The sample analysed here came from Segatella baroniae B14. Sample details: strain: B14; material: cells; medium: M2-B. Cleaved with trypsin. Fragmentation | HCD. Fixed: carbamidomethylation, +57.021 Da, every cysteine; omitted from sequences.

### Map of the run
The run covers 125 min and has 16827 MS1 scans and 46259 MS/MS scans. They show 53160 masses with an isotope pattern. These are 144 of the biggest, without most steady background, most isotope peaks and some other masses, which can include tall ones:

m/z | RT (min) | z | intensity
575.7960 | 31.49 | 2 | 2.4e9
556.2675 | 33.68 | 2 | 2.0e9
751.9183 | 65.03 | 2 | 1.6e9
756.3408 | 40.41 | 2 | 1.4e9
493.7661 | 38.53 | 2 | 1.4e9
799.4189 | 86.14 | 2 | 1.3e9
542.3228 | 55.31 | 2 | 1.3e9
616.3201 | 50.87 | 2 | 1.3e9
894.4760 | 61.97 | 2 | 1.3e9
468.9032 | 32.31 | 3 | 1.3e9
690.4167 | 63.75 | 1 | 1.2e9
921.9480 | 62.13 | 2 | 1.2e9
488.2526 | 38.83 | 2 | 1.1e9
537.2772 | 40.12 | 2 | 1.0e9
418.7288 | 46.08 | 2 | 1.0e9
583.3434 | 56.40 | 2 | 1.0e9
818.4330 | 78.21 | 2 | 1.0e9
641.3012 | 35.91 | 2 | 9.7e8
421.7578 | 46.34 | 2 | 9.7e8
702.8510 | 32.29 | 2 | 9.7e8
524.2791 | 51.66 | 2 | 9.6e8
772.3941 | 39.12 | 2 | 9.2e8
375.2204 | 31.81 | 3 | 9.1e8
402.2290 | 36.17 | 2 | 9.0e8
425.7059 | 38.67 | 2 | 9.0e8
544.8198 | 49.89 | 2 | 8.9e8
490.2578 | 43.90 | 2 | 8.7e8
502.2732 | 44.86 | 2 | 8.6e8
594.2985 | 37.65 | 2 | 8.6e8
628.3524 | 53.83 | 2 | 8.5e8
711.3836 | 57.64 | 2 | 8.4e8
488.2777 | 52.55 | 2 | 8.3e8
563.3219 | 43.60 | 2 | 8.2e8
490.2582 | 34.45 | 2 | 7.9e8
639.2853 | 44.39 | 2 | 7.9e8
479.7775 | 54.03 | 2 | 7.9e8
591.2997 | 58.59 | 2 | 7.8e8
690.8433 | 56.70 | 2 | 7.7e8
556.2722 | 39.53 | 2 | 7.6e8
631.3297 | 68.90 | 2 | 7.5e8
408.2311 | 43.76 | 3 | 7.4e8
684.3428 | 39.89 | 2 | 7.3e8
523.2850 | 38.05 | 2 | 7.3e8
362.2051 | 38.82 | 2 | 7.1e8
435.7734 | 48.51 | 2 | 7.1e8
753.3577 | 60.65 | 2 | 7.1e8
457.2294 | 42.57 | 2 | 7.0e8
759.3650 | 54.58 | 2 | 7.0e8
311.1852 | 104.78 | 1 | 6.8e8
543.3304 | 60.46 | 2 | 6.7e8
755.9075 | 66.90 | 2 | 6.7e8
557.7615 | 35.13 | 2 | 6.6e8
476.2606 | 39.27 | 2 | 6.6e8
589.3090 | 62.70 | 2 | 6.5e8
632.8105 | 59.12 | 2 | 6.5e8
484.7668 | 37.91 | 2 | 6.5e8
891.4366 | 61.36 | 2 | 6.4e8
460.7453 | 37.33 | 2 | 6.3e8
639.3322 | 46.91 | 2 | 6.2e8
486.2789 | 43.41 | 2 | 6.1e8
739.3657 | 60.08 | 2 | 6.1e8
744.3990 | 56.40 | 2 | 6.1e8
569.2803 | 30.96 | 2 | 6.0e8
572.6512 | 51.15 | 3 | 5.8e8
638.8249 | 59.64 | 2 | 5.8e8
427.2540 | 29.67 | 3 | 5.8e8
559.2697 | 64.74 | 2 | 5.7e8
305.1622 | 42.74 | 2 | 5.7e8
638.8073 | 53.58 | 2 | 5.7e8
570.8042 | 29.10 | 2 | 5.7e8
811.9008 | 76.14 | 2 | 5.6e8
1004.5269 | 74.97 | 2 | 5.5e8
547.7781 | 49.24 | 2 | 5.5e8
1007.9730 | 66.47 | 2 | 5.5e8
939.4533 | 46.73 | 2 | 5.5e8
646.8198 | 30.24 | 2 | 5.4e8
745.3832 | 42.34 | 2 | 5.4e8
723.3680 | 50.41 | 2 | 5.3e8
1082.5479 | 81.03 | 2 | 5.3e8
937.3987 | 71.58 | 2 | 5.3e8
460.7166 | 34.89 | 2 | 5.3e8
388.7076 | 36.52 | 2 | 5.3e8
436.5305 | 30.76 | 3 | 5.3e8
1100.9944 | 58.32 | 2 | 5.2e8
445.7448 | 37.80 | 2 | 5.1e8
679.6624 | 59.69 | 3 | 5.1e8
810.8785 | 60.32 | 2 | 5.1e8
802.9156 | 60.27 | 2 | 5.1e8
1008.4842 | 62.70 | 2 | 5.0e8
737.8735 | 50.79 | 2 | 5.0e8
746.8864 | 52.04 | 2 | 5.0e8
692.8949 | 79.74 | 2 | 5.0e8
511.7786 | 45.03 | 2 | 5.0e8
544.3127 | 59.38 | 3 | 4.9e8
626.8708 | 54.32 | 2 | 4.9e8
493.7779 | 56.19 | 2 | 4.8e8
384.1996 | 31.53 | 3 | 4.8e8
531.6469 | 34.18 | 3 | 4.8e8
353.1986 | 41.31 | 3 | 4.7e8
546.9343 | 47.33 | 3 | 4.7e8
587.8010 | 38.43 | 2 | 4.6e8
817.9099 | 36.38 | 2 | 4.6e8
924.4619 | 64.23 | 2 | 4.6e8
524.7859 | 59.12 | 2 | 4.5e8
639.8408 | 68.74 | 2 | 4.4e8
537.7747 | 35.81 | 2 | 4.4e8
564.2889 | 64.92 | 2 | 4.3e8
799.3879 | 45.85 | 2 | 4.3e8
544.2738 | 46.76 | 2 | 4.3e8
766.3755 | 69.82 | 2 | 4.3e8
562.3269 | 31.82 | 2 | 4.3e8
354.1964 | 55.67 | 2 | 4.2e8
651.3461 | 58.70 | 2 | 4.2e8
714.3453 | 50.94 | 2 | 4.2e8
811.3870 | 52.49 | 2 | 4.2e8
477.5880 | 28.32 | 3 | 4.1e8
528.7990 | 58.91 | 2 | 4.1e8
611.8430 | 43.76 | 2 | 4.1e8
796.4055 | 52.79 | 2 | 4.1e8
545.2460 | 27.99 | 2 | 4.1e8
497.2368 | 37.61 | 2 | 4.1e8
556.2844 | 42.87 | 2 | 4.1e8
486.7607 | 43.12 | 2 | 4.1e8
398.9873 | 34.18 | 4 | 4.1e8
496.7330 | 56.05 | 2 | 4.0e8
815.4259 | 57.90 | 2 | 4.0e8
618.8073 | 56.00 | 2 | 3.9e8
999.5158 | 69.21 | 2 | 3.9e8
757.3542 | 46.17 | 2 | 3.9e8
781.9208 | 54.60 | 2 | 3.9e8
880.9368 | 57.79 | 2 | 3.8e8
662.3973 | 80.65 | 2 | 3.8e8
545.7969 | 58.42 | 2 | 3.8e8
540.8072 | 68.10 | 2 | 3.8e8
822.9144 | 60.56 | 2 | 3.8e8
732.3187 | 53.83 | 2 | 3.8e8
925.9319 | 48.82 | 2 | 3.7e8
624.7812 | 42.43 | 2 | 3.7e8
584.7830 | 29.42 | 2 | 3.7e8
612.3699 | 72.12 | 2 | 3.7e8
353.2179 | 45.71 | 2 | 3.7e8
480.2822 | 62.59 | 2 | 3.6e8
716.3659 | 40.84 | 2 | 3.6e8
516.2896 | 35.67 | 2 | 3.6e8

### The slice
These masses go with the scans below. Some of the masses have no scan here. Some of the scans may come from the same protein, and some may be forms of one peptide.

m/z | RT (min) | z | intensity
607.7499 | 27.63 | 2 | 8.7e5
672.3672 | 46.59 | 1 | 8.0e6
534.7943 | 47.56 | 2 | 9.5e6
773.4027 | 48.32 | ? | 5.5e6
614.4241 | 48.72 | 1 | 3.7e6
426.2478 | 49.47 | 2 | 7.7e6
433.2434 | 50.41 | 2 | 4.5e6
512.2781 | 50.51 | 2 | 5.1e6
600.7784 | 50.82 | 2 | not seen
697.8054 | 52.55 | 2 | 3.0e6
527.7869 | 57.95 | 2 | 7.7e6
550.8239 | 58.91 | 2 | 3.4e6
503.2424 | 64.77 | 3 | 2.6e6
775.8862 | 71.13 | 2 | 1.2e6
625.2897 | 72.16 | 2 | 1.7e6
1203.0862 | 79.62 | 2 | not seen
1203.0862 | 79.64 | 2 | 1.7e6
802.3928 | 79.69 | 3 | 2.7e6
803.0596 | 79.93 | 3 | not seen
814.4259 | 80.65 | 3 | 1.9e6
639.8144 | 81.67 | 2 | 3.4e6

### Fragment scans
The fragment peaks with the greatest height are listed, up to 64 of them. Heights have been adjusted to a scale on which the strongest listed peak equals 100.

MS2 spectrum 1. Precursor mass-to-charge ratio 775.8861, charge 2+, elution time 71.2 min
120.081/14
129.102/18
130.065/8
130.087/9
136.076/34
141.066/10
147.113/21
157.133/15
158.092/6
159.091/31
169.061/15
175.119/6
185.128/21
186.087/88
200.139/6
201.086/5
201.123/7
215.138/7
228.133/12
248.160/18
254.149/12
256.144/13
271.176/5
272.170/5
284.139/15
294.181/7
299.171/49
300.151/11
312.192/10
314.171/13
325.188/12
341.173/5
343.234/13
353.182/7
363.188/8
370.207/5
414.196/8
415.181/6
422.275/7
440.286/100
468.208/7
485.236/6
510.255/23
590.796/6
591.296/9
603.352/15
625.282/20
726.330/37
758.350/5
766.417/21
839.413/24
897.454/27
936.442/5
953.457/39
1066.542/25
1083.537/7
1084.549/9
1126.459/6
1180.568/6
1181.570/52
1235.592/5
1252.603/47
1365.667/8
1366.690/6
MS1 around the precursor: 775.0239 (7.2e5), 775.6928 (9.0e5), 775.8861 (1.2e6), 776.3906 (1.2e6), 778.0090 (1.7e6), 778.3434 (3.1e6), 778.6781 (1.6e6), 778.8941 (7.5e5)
Shortlist:
- ANLADLNLTDFDTK: high
Protein: RagB/SusD domain protein (PBR_0341, D8DXZ2, Segatella baroniae)
Assignments: y1 147.113, y2 248.160, y3 363.188, y4 510.255, y5 625.282, y6 726.330, y7 839.413, y8 953.457, y9 1066.542, y10 1181.570, y11 1252.603, b2 186.087, b3 299.171, b4 370.207, b5 485.236, y1-H2O 129.102, y1-NH3 130.087, b2-NH3 169.061, b4-NH3 353.182, b5-NH3 468.208, a2 158.092, a3 271.176, int. LA-CO 157.133, int. LA 185.128, int. NL-CO 200.139, int. LT 215.138, int. NL 228.133, int. NLAD 414.196, immonium F 120.081

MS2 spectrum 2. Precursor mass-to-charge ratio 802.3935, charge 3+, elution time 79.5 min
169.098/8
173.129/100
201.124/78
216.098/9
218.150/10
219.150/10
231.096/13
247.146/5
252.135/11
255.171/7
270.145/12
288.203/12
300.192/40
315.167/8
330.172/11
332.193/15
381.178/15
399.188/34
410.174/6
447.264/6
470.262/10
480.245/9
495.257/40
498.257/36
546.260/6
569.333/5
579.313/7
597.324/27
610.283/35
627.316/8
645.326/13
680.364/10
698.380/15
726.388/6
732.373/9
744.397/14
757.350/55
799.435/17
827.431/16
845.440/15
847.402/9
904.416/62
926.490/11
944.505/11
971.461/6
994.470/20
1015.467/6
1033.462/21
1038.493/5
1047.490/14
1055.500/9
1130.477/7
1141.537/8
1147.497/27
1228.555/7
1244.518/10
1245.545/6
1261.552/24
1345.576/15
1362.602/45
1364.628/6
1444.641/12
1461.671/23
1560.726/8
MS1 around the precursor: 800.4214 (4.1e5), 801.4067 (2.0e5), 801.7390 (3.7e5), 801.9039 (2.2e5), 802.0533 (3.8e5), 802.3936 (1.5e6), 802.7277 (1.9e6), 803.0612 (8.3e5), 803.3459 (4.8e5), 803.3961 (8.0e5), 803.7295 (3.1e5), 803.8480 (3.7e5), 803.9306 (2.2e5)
Shortlist:
- TVVFPATEVVTNNEFFDYNAK: high
Protein: D-alanine--D-alanine ligase (ddl, D8DU60, Segatella baroniae)
Assignments: y2 218.150, y3 332.193, y4 495.257, y5 610.283, y6 757.350, y7 904.416, y8 1033.462, y9 1147.497, y10 1261.552, y11 1362.602, y12 1461.671, y13 1560.726, b2 201.124, b3 300.192, b4 447.264, b8 845.440, b9 944.505, y3-NH3 315.167, y9-NH3 1130.477, y10-NH3 1244.518, y11-NH3 1345.576, y12-NH3 1444.641, b7-H2O 698.380, b8-H2O 827.431, b9-H2O 926.490, a2 173.129, int. PA 169.098, int. TN 216.098, int. VF-CO 219.150, int. TE 231.096, int. VF 247.146, int. PAT-H2O 252.135, int. PAT 270.145, int. PATE 399.188, int. FFD 410.174, int. PATEV 498.257, int. PATEVV 597.324

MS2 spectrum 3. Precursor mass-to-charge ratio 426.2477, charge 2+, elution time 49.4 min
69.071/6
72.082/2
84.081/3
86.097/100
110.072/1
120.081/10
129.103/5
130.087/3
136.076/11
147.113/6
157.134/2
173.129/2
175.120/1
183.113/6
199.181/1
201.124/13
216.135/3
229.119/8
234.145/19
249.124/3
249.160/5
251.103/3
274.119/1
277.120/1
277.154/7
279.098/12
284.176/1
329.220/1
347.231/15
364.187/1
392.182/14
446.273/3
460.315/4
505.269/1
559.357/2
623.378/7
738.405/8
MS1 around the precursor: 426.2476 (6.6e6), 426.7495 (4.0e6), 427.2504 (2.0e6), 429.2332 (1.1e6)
Shortlist:
- IDYIISK: high
Protein: D-alanine--D-alanine ligase (ddl, D8DU60, Segatella baroniae)
Assignments: y1 147.113, y2 234.145, y3 347.231, y4 460.315, y5 623.378, y6 738.405, b2 229.119, b3 392.182, b4 505.269, y1-H2O 129.103, y1-NH3 130.087, y2-H2O 216.135, y3-H2O 329.220, a2 201.124, a3 364.187, int. YI-CO 249.160, int. DY-CO 251.103, int. YI 277.154, int. DY 279.098, immonium K-NH3 84.081, immonium L/I 86.097, immonium Y 136.076

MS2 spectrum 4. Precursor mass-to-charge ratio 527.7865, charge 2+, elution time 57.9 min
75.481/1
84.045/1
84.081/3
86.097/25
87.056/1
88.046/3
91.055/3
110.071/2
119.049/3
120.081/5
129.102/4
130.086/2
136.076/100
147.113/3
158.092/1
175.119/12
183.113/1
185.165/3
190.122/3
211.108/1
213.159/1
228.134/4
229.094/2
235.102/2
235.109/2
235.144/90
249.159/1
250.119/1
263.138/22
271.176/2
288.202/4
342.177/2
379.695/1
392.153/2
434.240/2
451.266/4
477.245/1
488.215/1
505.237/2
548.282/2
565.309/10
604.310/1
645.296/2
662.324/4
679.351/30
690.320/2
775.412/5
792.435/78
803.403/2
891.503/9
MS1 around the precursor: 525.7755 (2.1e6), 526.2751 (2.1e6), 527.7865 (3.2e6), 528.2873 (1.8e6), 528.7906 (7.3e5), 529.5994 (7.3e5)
Shortlist:
- YVLNNYLR: high
Protein: D-alanine--D-alanine ligase (ddl, D8DU60, Segatella baroniae)
Assignments: y1 175.119, y2 288.202, y3 451.266, y4 565.309, y5 679.351, y6 792.435, y7 891.503, b2 263.138, b5 604.310, y1-NH3 158.092, y2-NH3 271.176, y3-NH3 434.240, y4-NH3 548.282, y5-NH3 662.324, y6-NH3 775.412, a2 235.144, int. VL-CO 185.165, int. VL 213.159, int. LN 228.134, int. NN 229.094, int. LNN 342.177, int. NNY 392.153, int. LNNY 505.237, immonium L/I 86.097, immonium N 87.056, immonium Y 136.076

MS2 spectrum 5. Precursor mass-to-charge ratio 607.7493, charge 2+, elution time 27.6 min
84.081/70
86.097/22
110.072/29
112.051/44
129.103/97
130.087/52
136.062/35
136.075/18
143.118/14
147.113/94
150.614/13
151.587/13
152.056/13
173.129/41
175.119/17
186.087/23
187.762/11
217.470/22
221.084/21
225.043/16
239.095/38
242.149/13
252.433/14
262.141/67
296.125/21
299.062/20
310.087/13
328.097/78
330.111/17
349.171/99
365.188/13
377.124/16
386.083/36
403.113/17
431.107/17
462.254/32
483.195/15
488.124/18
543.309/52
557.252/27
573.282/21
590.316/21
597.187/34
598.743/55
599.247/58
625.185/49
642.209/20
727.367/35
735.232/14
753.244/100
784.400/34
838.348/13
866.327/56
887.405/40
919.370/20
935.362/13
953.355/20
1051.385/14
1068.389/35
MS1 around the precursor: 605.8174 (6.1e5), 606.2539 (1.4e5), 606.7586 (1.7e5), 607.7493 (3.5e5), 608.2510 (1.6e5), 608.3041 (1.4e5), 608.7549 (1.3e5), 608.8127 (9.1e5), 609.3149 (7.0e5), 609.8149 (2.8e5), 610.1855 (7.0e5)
Shortlist: unknown

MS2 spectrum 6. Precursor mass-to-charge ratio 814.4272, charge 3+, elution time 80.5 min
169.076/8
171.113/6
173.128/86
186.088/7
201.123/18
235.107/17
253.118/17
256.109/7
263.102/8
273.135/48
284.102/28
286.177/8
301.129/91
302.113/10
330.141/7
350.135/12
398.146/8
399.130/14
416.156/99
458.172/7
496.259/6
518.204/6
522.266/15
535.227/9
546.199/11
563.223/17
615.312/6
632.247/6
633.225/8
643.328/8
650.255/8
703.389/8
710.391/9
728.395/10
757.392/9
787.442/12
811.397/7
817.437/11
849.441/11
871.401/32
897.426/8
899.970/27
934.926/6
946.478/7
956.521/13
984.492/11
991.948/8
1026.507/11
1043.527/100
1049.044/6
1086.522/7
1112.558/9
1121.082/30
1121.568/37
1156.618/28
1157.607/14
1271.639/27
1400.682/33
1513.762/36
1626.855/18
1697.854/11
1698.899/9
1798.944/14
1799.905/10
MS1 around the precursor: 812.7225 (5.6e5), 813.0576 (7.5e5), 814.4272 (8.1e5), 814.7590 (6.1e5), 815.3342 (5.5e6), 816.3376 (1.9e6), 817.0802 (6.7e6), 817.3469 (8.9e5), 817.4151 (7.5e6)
Shortlist: no peptide assigned

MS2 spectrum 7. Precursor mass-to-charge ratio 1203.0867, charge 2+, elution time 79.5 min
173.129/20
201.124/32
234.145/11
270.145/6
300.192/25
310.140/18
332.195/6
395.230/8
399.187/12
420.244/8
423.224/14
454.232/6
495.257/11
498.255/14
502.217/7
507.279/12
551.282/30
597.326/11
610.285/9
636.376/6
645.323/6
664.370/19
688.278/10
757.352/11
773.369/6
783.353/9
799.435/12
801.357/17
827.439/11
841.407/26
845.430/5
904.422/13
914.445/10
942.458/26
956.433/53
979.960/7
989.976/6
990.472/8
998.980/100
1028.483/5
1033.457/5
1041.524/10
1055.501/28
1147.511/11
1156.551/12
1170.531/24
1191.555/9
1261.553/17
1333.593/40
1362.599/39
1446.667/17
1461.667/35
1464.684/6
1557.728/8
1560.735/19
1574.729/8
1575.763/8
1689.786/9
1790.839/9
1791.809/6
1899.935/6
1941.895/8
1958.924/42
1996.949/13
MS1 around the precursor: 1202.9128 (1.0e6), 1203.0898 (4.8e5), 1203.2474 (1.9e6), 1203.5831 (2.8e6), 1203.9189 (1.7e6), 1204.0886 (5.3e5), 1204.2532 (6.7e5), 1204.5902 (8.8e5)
Same neutral mass as scan 2, in a different charge state and at about the same time. Shared peaks include scan 2's y6, y7, y8, y9, y10, y11, y12 and y13.
Shortlist:
- TVVFPATEVVTNNEFFDYNAK: high
Protein: D-alanine--D-alanine ligase (ddl, D8DU60, Segatella baroniae)
Assignments: y3 332.195, y4 495.257, y5 610.285, y6 757.352, y7 904.422, y8 1033.457, y9 1147.511, y10 1261.553, y11 1362.599, y12 1461.667, y13 1560.735, y14 1689.786, y15 1790.839, y17 1958.924, y17++ 979.960, b2 201.124, b3 300.192, y17-NH3 1941.895, b8-H2O 827.439, a2 173.129, int. PAT 270.145, int. PATE 399.187, int. PATEV 498.255, int. PATEVV 597.326

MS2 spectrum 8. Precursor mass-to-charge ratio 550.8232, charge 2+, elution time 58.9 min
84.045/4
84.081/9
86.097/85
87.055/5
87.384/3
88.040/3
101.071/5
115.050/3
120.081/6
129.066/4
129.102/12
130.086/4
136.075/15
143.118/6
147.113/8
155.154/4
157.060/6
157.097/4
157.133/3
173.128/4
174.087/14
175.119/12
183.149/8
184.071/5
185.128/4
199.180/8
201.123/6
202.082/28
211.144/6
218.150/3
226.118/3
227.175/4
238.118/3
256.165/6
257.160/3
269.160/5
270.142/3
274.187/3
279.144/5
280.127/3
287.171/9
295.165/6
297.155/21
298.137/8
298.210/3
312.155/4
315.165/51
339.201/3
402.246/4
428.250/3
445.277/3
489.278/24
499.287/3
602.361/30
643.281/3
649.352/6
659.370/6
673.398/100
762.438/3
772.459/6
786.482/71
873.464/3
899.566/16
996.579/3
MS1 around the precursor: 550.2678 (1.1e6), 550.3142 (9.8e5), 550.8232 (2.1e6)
Shortlist:
- NSLIALSQVR: high
Protein: Co-chaperone DjlA N-terminal domain-containing protein (PBR_2669, D8DX46, Segatella baroniae)
Assignments: y1 175.119, y2 274.187, y3 402.246, y4 489.278, y5 602.361, y6 673.398, y7 786.482, y8 899.566, b2 202.082, b3 315.165, b4 428.250, b5 499.287, y2-NH3 257.160, b2-H2O 184.071, b3-H2O 297.155, b3-NH3 298.137, a1 87.055, a2 174.087, a3 287.171, int. IA-CO 157.133, int. SL-CO 173.128, int. IA 185.128, int. LI-CO 199.180, int. SL 201.123, int. LI 227.175, int. LIA 298.210, immonium Q-NH3 84.045, immonium L/I 86.097, immonium Q 101.071

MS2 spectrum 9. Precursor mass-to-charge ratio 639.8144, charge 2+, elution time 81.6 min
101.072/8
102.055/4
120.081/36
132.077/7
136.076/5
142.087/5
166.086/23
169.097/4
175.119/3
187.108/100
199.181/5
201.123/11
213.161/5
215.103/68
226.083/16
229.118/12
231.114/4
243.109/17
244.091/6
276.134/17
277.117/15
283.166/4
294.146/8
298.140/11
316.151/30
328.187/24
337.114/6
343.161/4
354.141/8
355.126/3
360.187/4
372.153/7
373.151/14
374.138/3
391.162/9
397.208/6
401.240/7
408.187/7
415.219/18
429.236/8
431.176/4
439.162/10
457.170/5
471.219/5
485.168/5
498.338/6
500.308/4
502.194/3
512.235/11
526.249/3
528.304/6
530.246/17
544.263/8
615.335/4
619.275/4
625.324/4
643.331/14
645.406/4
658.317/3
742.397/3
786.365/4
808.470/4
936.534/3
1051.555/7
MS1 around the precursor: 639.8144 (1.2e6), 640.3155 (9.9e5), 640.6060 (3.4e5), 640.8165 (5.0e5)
Shortlist:
- DVLSDIVENQF: high
Protein: D-alanine--D-alanine ligase (ddl, D8DU60, Segatella baroniae)
Assignments: y1 166.086, y2 294.146, y3 408.187, b2 215.103, b3 328.187, b4 415.219, b5 530.246, b6 643.331, b7 742.397, y2-H2O 276.134, y2-NH3 277.117, y3-NH3 391.162, y5-NH3 619.275, b4-H2O 397.208, b5-H2O 512.235, b6-H2O 625.324, a2 187.108, a6 615.335, int. LS 201.123, int. VL 213.161, int. EN-H2O 226.083, int. DI 229.118, int. NQ 243.109, int. EN 244.091, int. LSD-H2O 298.140, int. LSD 316.151, int. VEN 343.161, int. ENQ-H2O 354.141, int. ENQ 372.153, int. LSDI 429.236, int. VENQ 471.219, immonium Q 101.072, immonium E 102.055, immonium F 120.081

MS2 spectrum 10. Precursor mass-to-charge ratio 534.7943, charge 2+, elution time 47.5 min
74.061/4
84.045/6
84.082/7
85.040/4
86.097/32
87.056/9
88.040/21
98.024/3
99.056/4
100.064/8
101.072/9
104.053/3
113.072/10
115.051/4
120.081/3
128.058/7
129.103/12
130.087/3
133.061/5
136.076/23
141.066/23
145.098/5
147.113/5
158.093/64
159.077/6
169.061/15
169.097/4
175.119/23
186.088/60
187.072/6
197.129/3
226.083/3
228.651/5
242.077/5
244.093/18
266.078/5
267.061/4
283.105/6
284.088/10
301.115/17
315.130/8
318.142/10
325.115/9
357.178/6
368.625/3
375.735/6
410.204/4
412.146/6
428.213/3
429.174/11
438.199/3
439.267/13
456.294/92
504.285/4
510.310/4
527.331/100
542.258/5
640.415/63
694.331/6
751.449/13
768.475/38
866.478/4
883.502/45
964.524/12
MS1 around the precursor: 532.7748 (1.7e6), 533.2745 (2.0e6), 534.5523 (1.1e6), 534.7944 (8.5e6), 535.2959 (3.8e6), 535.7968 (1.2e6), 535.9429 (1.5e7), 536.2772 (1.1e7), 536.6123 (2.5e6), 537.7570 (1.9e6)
Shortlist:
- NADQLAPALR: high
Protein: D-alanine--D-alanine ligase (ddl, D8DU60, Segatella baroniae)
Assignments: y1 175.119, y4 456.294, y5 527.331, y6 640.415, y7 768.475, y8 883.502, b2 186.088, b3 301.115, b4 429.174, b5 542.258, y4-NH3 439.267, y5-NH3 510.310, y7-NH3 751.449, y8-NH3 866.478, b2-NH3 169.061, b3-H2O 283.105, b3-NH3 284.088, b4-NH3 412.146, a1 87.056, a2 158.093, int. AD-CO 159.077, int. AP 169.097, int. AD 187.072, int. DQ 244.093, int. ADQ 315.130, int. DQL 357.178, int. ADQL 428.213, immonium Q-NH3 84.045, immonium L/I 86.097, immonium D 88.040, immonium Q 101.072

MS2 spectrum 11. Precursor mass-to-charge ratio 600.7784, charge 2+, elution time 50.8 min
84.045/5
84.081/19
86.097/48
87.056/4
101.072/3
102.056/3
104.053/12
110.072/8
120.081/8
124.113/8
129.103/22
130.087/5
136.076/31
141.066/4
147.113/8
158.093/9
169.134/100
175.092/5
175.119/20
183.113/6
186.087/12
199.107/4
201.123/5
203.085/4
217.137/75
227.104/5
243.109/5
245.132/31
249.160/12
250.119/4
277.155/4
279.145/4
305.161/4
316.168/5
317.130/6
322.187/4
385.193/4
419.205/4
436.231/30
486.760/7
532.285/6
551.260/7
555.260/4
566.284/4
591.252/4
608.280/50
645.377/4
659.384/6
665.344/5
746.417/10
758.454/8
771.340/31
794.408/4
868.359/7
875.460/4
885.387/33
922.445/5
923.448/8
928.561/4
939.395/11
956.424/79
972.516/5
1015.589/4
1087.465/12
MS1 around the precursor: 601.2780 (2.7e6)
Shortlist:
- LMANYGDNFR: high
Protein: RagB/SusD domain protein (PBR_0341, D8DXZ2, Segatella baroniae)
Assignments: y1 175.119, y2 322.187, y3 436.231, y4 551.260, y5 608.280, y6 771.340, y7 885.387, y8 956.424, y9 1087.465, b2 245.132, b3 316.168, y1-NH3 158.093, y2-NH3 305.161, y3-NH3 419.205, y5-NH3 591.252, y7-NH3 868.359, y8-NH3 939.395, a2 217.137, int. MA-CO 175.092, int. AN 186.087, int. MA 203.085, int. MAN 317.130, immonium L/I 86.097, immonium N 87.056, immonium M 104.053, immonium F 120.081, immonium Y 136.076

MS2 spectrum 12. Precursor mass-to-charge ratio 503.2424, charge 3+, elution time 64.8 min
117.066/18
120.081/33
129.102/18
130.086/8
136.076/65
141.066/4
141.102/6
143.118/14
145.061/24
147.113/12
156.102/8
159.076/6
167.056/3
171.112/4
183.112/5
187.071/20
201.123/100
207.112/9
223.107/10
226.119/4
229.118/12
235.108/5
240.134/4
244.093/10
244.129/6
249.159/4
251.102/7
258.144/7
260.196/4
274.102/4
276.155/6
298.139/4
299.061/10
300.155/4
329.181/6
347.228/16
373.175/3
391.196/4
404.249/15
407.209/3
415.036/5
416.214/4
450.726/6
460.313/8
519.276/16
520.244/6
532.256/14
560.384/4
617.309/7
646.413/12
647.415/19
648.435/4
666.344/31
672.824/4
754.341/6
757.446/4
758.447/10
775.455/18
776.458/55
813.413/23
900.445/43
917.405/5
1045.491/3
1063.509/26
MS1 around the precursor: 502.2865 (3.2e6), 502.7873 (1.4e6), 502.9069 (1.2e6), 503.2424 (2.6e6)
Shortlist:
- SGEGLYSFFDKEK selected as M+1: high
Protein: D-alanine--D-alanine ligase (ddl, D8DU60, Segatella baroniae)
Assignments: y1 147.113, y2 276.155, y3 404.249, y4 519.276, y5 666.344, y6 813.413, y6++ 407.209, y7 900.445, y7++ 450.726, y8 1063.509, y8++ 532.256, y10++ 617.309, b2 145.061, b3 274.102, y1-H2O 129.102, y1-NH3 130.086, y2-H2O 258.144, y8-H2O 1045.491, y11-H2O++ 672.824, a2 117.066, int. GL-CO 143.118, int. GE-CO 159.076, int. GL 171.112, int. GE 187.071, int. SF-CO 207.112, int. YS-CO 223.107, int. SF 235.108, int. GEG 244.093, int. DK 244.129, int. YS 251.102, int. EGL 300.155, int. FDK 391.196, immonium F 120.081, immonium Y 136.076

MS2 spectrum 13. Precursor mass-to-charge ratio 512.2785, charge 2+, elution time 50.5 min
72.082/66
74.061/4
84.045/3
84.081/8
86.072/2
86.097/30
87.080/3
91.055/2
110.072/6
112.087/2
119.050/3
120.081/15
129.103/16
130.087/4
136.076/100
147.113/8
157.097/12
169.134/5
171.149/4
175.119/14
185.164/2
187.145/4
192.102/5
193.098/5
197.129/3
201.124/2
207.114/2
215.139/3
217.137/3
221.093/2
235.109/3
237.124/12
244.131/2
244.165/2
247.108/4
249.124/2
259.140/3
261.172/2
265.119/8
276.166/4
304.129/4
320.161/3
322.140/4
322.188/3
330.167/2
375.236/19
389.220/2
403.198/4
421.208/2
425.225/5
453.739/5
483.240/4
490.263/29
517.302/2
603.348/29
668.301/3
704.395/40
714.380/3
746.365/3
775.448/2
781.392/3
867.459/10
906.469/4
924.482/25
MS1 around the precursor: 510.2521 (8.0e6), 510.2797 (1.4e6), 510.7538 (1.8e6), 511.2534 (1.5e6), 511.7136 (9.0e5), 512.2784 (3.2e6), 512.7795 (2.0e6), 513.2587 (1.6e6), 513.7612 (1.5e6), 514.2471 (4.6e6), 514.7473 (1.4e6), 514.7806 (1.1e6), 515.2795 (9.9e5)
Shortlist:
- VGYTIDVTR: high
Protein: RagB/SusD domain protein (PBR_0341, D8DXZ2, Segatella baroniae)
Assignments: y1 175.119, y2 276.166, y3 375.236, y4 490.263, y5 603.348, y6 704.395, y7 867.459, y8 924.482, b2 157.097, b3 320.161, b4 421.208, y2-NH3 259.140, y4-NH3++ 237.124, y7-H2O++ 425.225, y8-H2O 906.469, y8-H2O++ 453.739, b4-H2O 403.198, a2 129.103, int. TI-CO 187.145, int. GY-CO 193.098, int. TI-H2O 197.129, int. VT 201.124, int. TI 215.139, int. GY 221.093, int. YT-H2O 247.108, int. YT 265.119, int. GYT-H2O 304.129, int. GYT 322.140, int. TID 330.167, immonium V 72.082, immonium T 74.061, immonium L/I 86.097, immonium R-NH3 112.087, immonium Y 136.076

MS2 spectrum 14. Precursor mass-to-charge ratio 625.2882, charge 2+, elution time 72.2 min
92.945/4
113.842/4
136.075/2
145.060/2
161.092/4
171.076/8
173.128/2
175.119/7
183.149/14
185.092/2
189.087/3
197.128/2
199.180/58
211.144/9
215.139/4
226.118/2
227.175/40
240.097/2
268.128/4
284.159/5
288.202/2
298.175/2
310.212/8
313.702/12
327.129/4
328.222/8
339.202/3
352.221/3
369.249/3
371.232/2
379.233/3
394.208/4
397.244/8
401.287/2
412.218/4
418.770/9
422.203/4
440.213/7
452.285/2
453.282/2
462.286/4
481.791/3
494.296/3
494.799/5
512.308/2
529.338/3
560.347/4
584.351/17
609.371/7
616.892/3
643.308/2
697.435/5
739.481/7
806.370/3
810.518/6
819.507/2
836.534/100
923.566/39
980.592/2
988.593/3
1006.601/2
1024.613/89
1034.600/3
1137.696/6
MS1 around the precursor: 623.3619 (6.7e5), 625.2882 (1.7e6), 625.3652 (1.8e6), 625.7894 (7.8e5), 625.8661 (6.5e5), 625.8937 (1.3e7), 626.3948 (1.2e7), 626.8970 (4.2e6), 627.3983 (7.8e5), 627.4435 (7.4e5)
Shortlist:
- SGEGLYSFFDK: fairly high
Protein: D-alanine--D-alanine ligase (ddl, D8DU60, Segatella baroniae)
Assignments: y5 643.308, y6 806.370, b2 145.060, immonium Y 136.075
Looks chimeric with: ILTSPIPQLIR [z=2] - y1 175.119, b2 227.175, y2 288.202, b3 328.222, y3 401.287, b5 512.308, y6 739.481, y7 836.534, y8 923.566, y9 1024.613, y10 1137.696

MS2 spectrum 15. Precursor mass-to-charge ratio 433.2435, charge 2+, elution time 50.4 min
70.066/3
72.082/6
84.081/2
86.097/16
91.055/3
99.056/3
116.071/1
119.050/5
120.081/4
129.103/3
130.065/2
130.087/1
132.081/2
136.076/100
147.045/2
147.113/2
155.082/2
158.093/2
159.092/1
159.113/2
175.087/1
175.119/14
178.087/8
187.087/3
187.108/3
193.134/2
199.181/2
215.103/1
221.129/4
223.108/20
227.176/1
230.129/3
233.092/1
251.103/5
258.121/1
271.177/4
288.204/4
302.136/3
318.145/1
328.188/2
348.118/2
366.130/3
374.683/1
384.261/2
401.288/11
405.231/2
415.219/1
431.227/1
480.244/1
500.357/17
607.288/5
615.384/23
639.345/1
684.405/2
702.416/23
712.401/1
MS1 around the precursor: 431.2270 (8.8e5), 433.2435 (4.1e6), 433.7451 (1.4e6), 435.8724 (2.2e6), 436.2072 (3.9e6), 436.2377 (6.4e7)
Shortlist:
- YSDVLLR: high
Protein: RagB/SusD domain protein (PBR_0341, D8DXZ2, Segatella baroniae)
Assignments: y1 175.119, y2 288.204, y3 401.288, y4 500.357, y5 615.384, y6 702.416, b2 251.103, b3 366.130, y1-NH3 158.093, y2-NH3 271.177, y3-NH3 384.261, y6-H2O 684.405, b2-H2O 233.092, b3-H2O 348.118, a2 223.108, int. DV-CO 187.108, int. LL-CO 199.181, int. DV 215.103, int. LL 227.176, int. SDV 302.136, int. DVL 328.188, int. SDVL 415.219, immonium V 72.082, immonium L/I 86.097, immonium Y 136.076

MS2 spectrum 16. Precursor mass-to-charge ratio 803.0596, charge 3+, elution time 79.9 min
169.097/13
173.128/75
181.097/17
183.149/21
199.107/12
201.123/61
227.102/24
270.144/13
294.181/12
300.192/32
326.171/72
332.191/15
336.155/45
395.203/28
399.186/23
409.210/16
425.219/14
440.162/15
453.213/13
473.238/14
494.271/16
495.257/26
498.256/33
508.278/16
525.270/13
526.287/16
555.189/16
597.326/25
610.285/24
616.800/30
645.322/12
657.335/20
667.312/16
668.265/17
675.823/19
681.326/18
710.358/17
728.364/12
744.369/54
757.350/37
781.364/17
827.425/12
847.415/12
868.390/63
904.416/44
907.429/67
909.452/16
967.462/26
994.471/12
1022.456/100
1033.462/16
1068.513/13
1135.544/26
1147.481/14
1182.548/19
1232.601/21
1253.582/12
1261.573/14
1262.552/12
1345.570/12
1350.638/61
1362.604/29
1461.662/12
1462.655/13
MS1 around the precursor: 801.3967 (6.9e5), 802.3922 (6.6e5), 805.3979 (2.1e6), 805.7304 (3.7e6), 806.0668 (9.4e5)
Shortlist:
- TVVFPATEVVTNNEFFDYNAK selected as M+2: fairly high
Protein: D-alanine--D-alanine ligase (ddl, D8DU60, Segatella baroniae)
Assignments: y3 332.191, y4 495.257, y5 610.285, y6 757.350, y7 904.416, y8 1033.462, y11 1362.604, y12 1461.662, b2 201.123, b3 300.192, y11-NH3 1345.570, b8-H2O 827.425, a2 173.128, int. PAT 270.144, int. PATE 399.186, int. PATEV 498.256, int. PATEVV 597.326, y12 13C 1462.655

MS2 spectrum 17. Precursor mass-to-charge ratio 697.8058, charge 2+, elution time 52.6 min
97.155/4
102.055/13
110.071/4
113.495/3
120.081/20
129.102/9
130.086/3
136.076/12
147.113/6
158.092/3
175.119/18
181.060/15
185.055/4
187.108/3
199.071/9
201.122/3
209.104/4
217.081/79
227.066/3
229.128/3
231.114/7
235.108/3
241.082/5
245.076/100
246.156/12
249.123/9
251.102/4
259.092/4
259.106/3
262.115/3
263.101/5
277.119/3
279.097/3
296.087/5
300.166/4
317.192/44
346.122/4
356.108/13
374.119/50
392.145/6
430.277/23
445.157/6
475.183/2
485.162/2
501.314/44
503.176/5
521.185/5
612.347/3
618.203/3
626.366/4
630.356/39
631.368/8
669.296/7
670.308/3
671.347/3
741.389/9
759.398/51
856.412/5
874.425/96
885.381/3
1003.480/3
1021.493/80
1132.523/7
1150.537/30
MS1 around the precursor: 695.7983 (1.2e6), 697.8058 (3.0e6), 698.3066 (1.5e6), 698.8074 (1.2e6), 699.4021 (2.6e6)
Shortlist:
- DEEFDEEAIAAR: high
Protein: D-alanine--D-alanine ligase (ddl, D8DU60, Segatella baroniae)
Assignments: y1 175.119, y2 246.156, y3 317.192, y4 430.277, y5 501.314, y6 630.356, y7 759.398, y8 874.425, y9 1021.493, y10 1150.537, b2 245.076, b3 374.119, b4 521.185, y1-NH3 158.092, y2-NH3 229.128, y3-NH3 300.166, y6-H2O 612.347, y7-H2O 741.389, y8-H2O 856.412, y9-H2O 1003.480, y10-H2O 1132.523, b2-H2O 227.066, b3-H2O 356.108, b4-H2O 503.176, b5-H2O 618.203, a2 217.081, a3 346.122, int. FD-CO 235.108, int. EE-H2O 241.082, int. EF-CO 249.123, int. EE 259.092, int. EF-H2O 259.106, int. FD 263.101, int. EF 277.119, int. EFD 392.145, int. DEEA 445.157, immonium E 102.055, immonium F 120.081

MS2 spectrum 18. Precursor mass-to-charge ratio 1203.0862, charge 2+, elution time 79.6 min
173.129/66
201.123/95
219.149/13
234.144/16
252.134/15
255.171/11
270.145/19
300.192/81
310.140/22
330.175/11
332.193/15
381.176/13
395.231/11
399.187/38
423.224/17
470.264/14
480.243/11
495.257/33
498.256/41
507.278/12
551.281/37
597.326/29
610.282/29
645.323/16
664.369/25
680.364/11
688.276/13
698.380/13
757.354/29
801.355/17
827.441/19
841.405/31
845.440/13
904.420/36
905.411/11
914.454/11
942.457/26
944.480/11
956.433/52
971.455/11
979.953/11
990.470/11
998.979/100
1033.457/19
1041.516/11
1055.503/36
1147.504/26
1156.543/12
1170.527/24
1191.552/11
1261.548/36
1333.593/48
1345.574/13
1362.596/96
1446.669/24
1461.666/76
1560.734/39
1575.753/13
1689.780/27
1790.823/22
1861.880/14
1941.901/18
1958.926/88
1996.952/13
Same neutral mass as scan 2, in a different charge state and at about the same time. Shared peaks include scan 2's y6, y7, y8, y9, y10, y11, y12 and y13.
Shortlist:
- TVVFPATEVVTNNEFFDYNAK: high
Protein: D-alanine--D-alanine ligase (ddl, D8DU60, Segatella baroniae)
Assignments: y3 332.193, y4 495.257, y5 610.282, y6 757.354, y7 904.420, y8 1033.457, y9 1147.504, y10 1261.548, y11 1362.596, y12 1461.666, y13 1560.734, y14 1689.780, y15 1790.823, y17 1958.926, y17++ 979.953, b2 201.123, b3 300.192, b8 845.440, y11-NH3 1345.574, y17-NH3 1941.901, y17-NH3++ 971.455, a2 173.129, int. PAT-H2O 252.134, int. PAT 270.145, int. PATE 399.187, int. PATEV 498.256, int. PATEVV 597.326

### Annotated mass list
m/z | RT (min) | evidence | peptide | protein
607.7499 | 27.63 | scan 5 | not assigned | -
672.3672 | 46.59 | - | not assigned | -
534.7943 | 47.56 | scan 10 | NADQLAPALR | ddl
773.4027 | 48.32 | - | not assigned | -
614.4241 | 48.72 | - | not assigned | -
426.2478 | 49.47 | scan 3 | IDYIISK | ddl
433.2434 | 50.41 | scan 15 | YSDVLLR | RagB/SusD domain protein (D8DXZ2)
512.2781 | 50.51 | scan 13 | VGYTIDVTR | RagB/SusD domain protein (D8DXZ2)
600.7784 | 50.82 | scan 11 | LMANYGDNFR | RagB/SusD domain protein (D8DXZ2)
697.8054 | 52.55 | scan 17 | DEEFDEEAIAAR | ddl
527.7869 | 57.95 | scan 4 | YVLNNYLR | ddl
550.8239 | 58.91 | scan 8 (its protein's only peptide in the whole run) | NSLIALSQVR | Co-chaperone DjlA N-terminal domain-containing protein (D8DX46) (rests on one peptide)
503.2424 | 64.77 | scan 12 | SGEGLYSFFDKEK selected as M+1 | ddl
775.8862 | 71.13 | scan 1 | ANLADLNLTDFDTK | RagB/SusD domain protein (D8DXZ2)
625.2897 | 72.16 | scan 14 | SGEGLYSFFDK | ddl
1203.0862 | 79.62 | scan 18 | TVVFPATEVVTNNEFFDYNAK | ddl
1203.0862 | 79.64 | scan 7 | TVVFPATEVVTNNEFFDYNAK | ddl
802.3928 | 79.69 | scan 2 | TVVFPATEVVTNNEFFDYNAK | ddl
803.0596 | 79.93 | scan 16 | TVVFPATEVVTNNEFFDYNAK selected as M+2 | ddl
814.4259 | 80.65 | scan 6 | not assigned | -
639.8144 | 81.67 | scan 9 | DVLSDIVENQF | ddl

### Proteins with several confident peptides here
- Scans 1, 11, 13 and 15: 4 peptides of RagB/SusD domain protein (PBR_0341, D8DXZ2, Segatella baroniae). These scans cover residues 62-70, 247-256, 410-416 and 442-455 of its 581 residues.
- Scans 2, 3, 4, 7, 9, 10, 12, 14, 16, 17 and 18: 8 peptides of D-alanine--D-alanine ligase (ddl, D8DU60, Segatella baroniae). These scans cover residues 25-37, 121-128, 143-154, 177-186, 217-237, 277-283 and 321-331 of its 331 residues.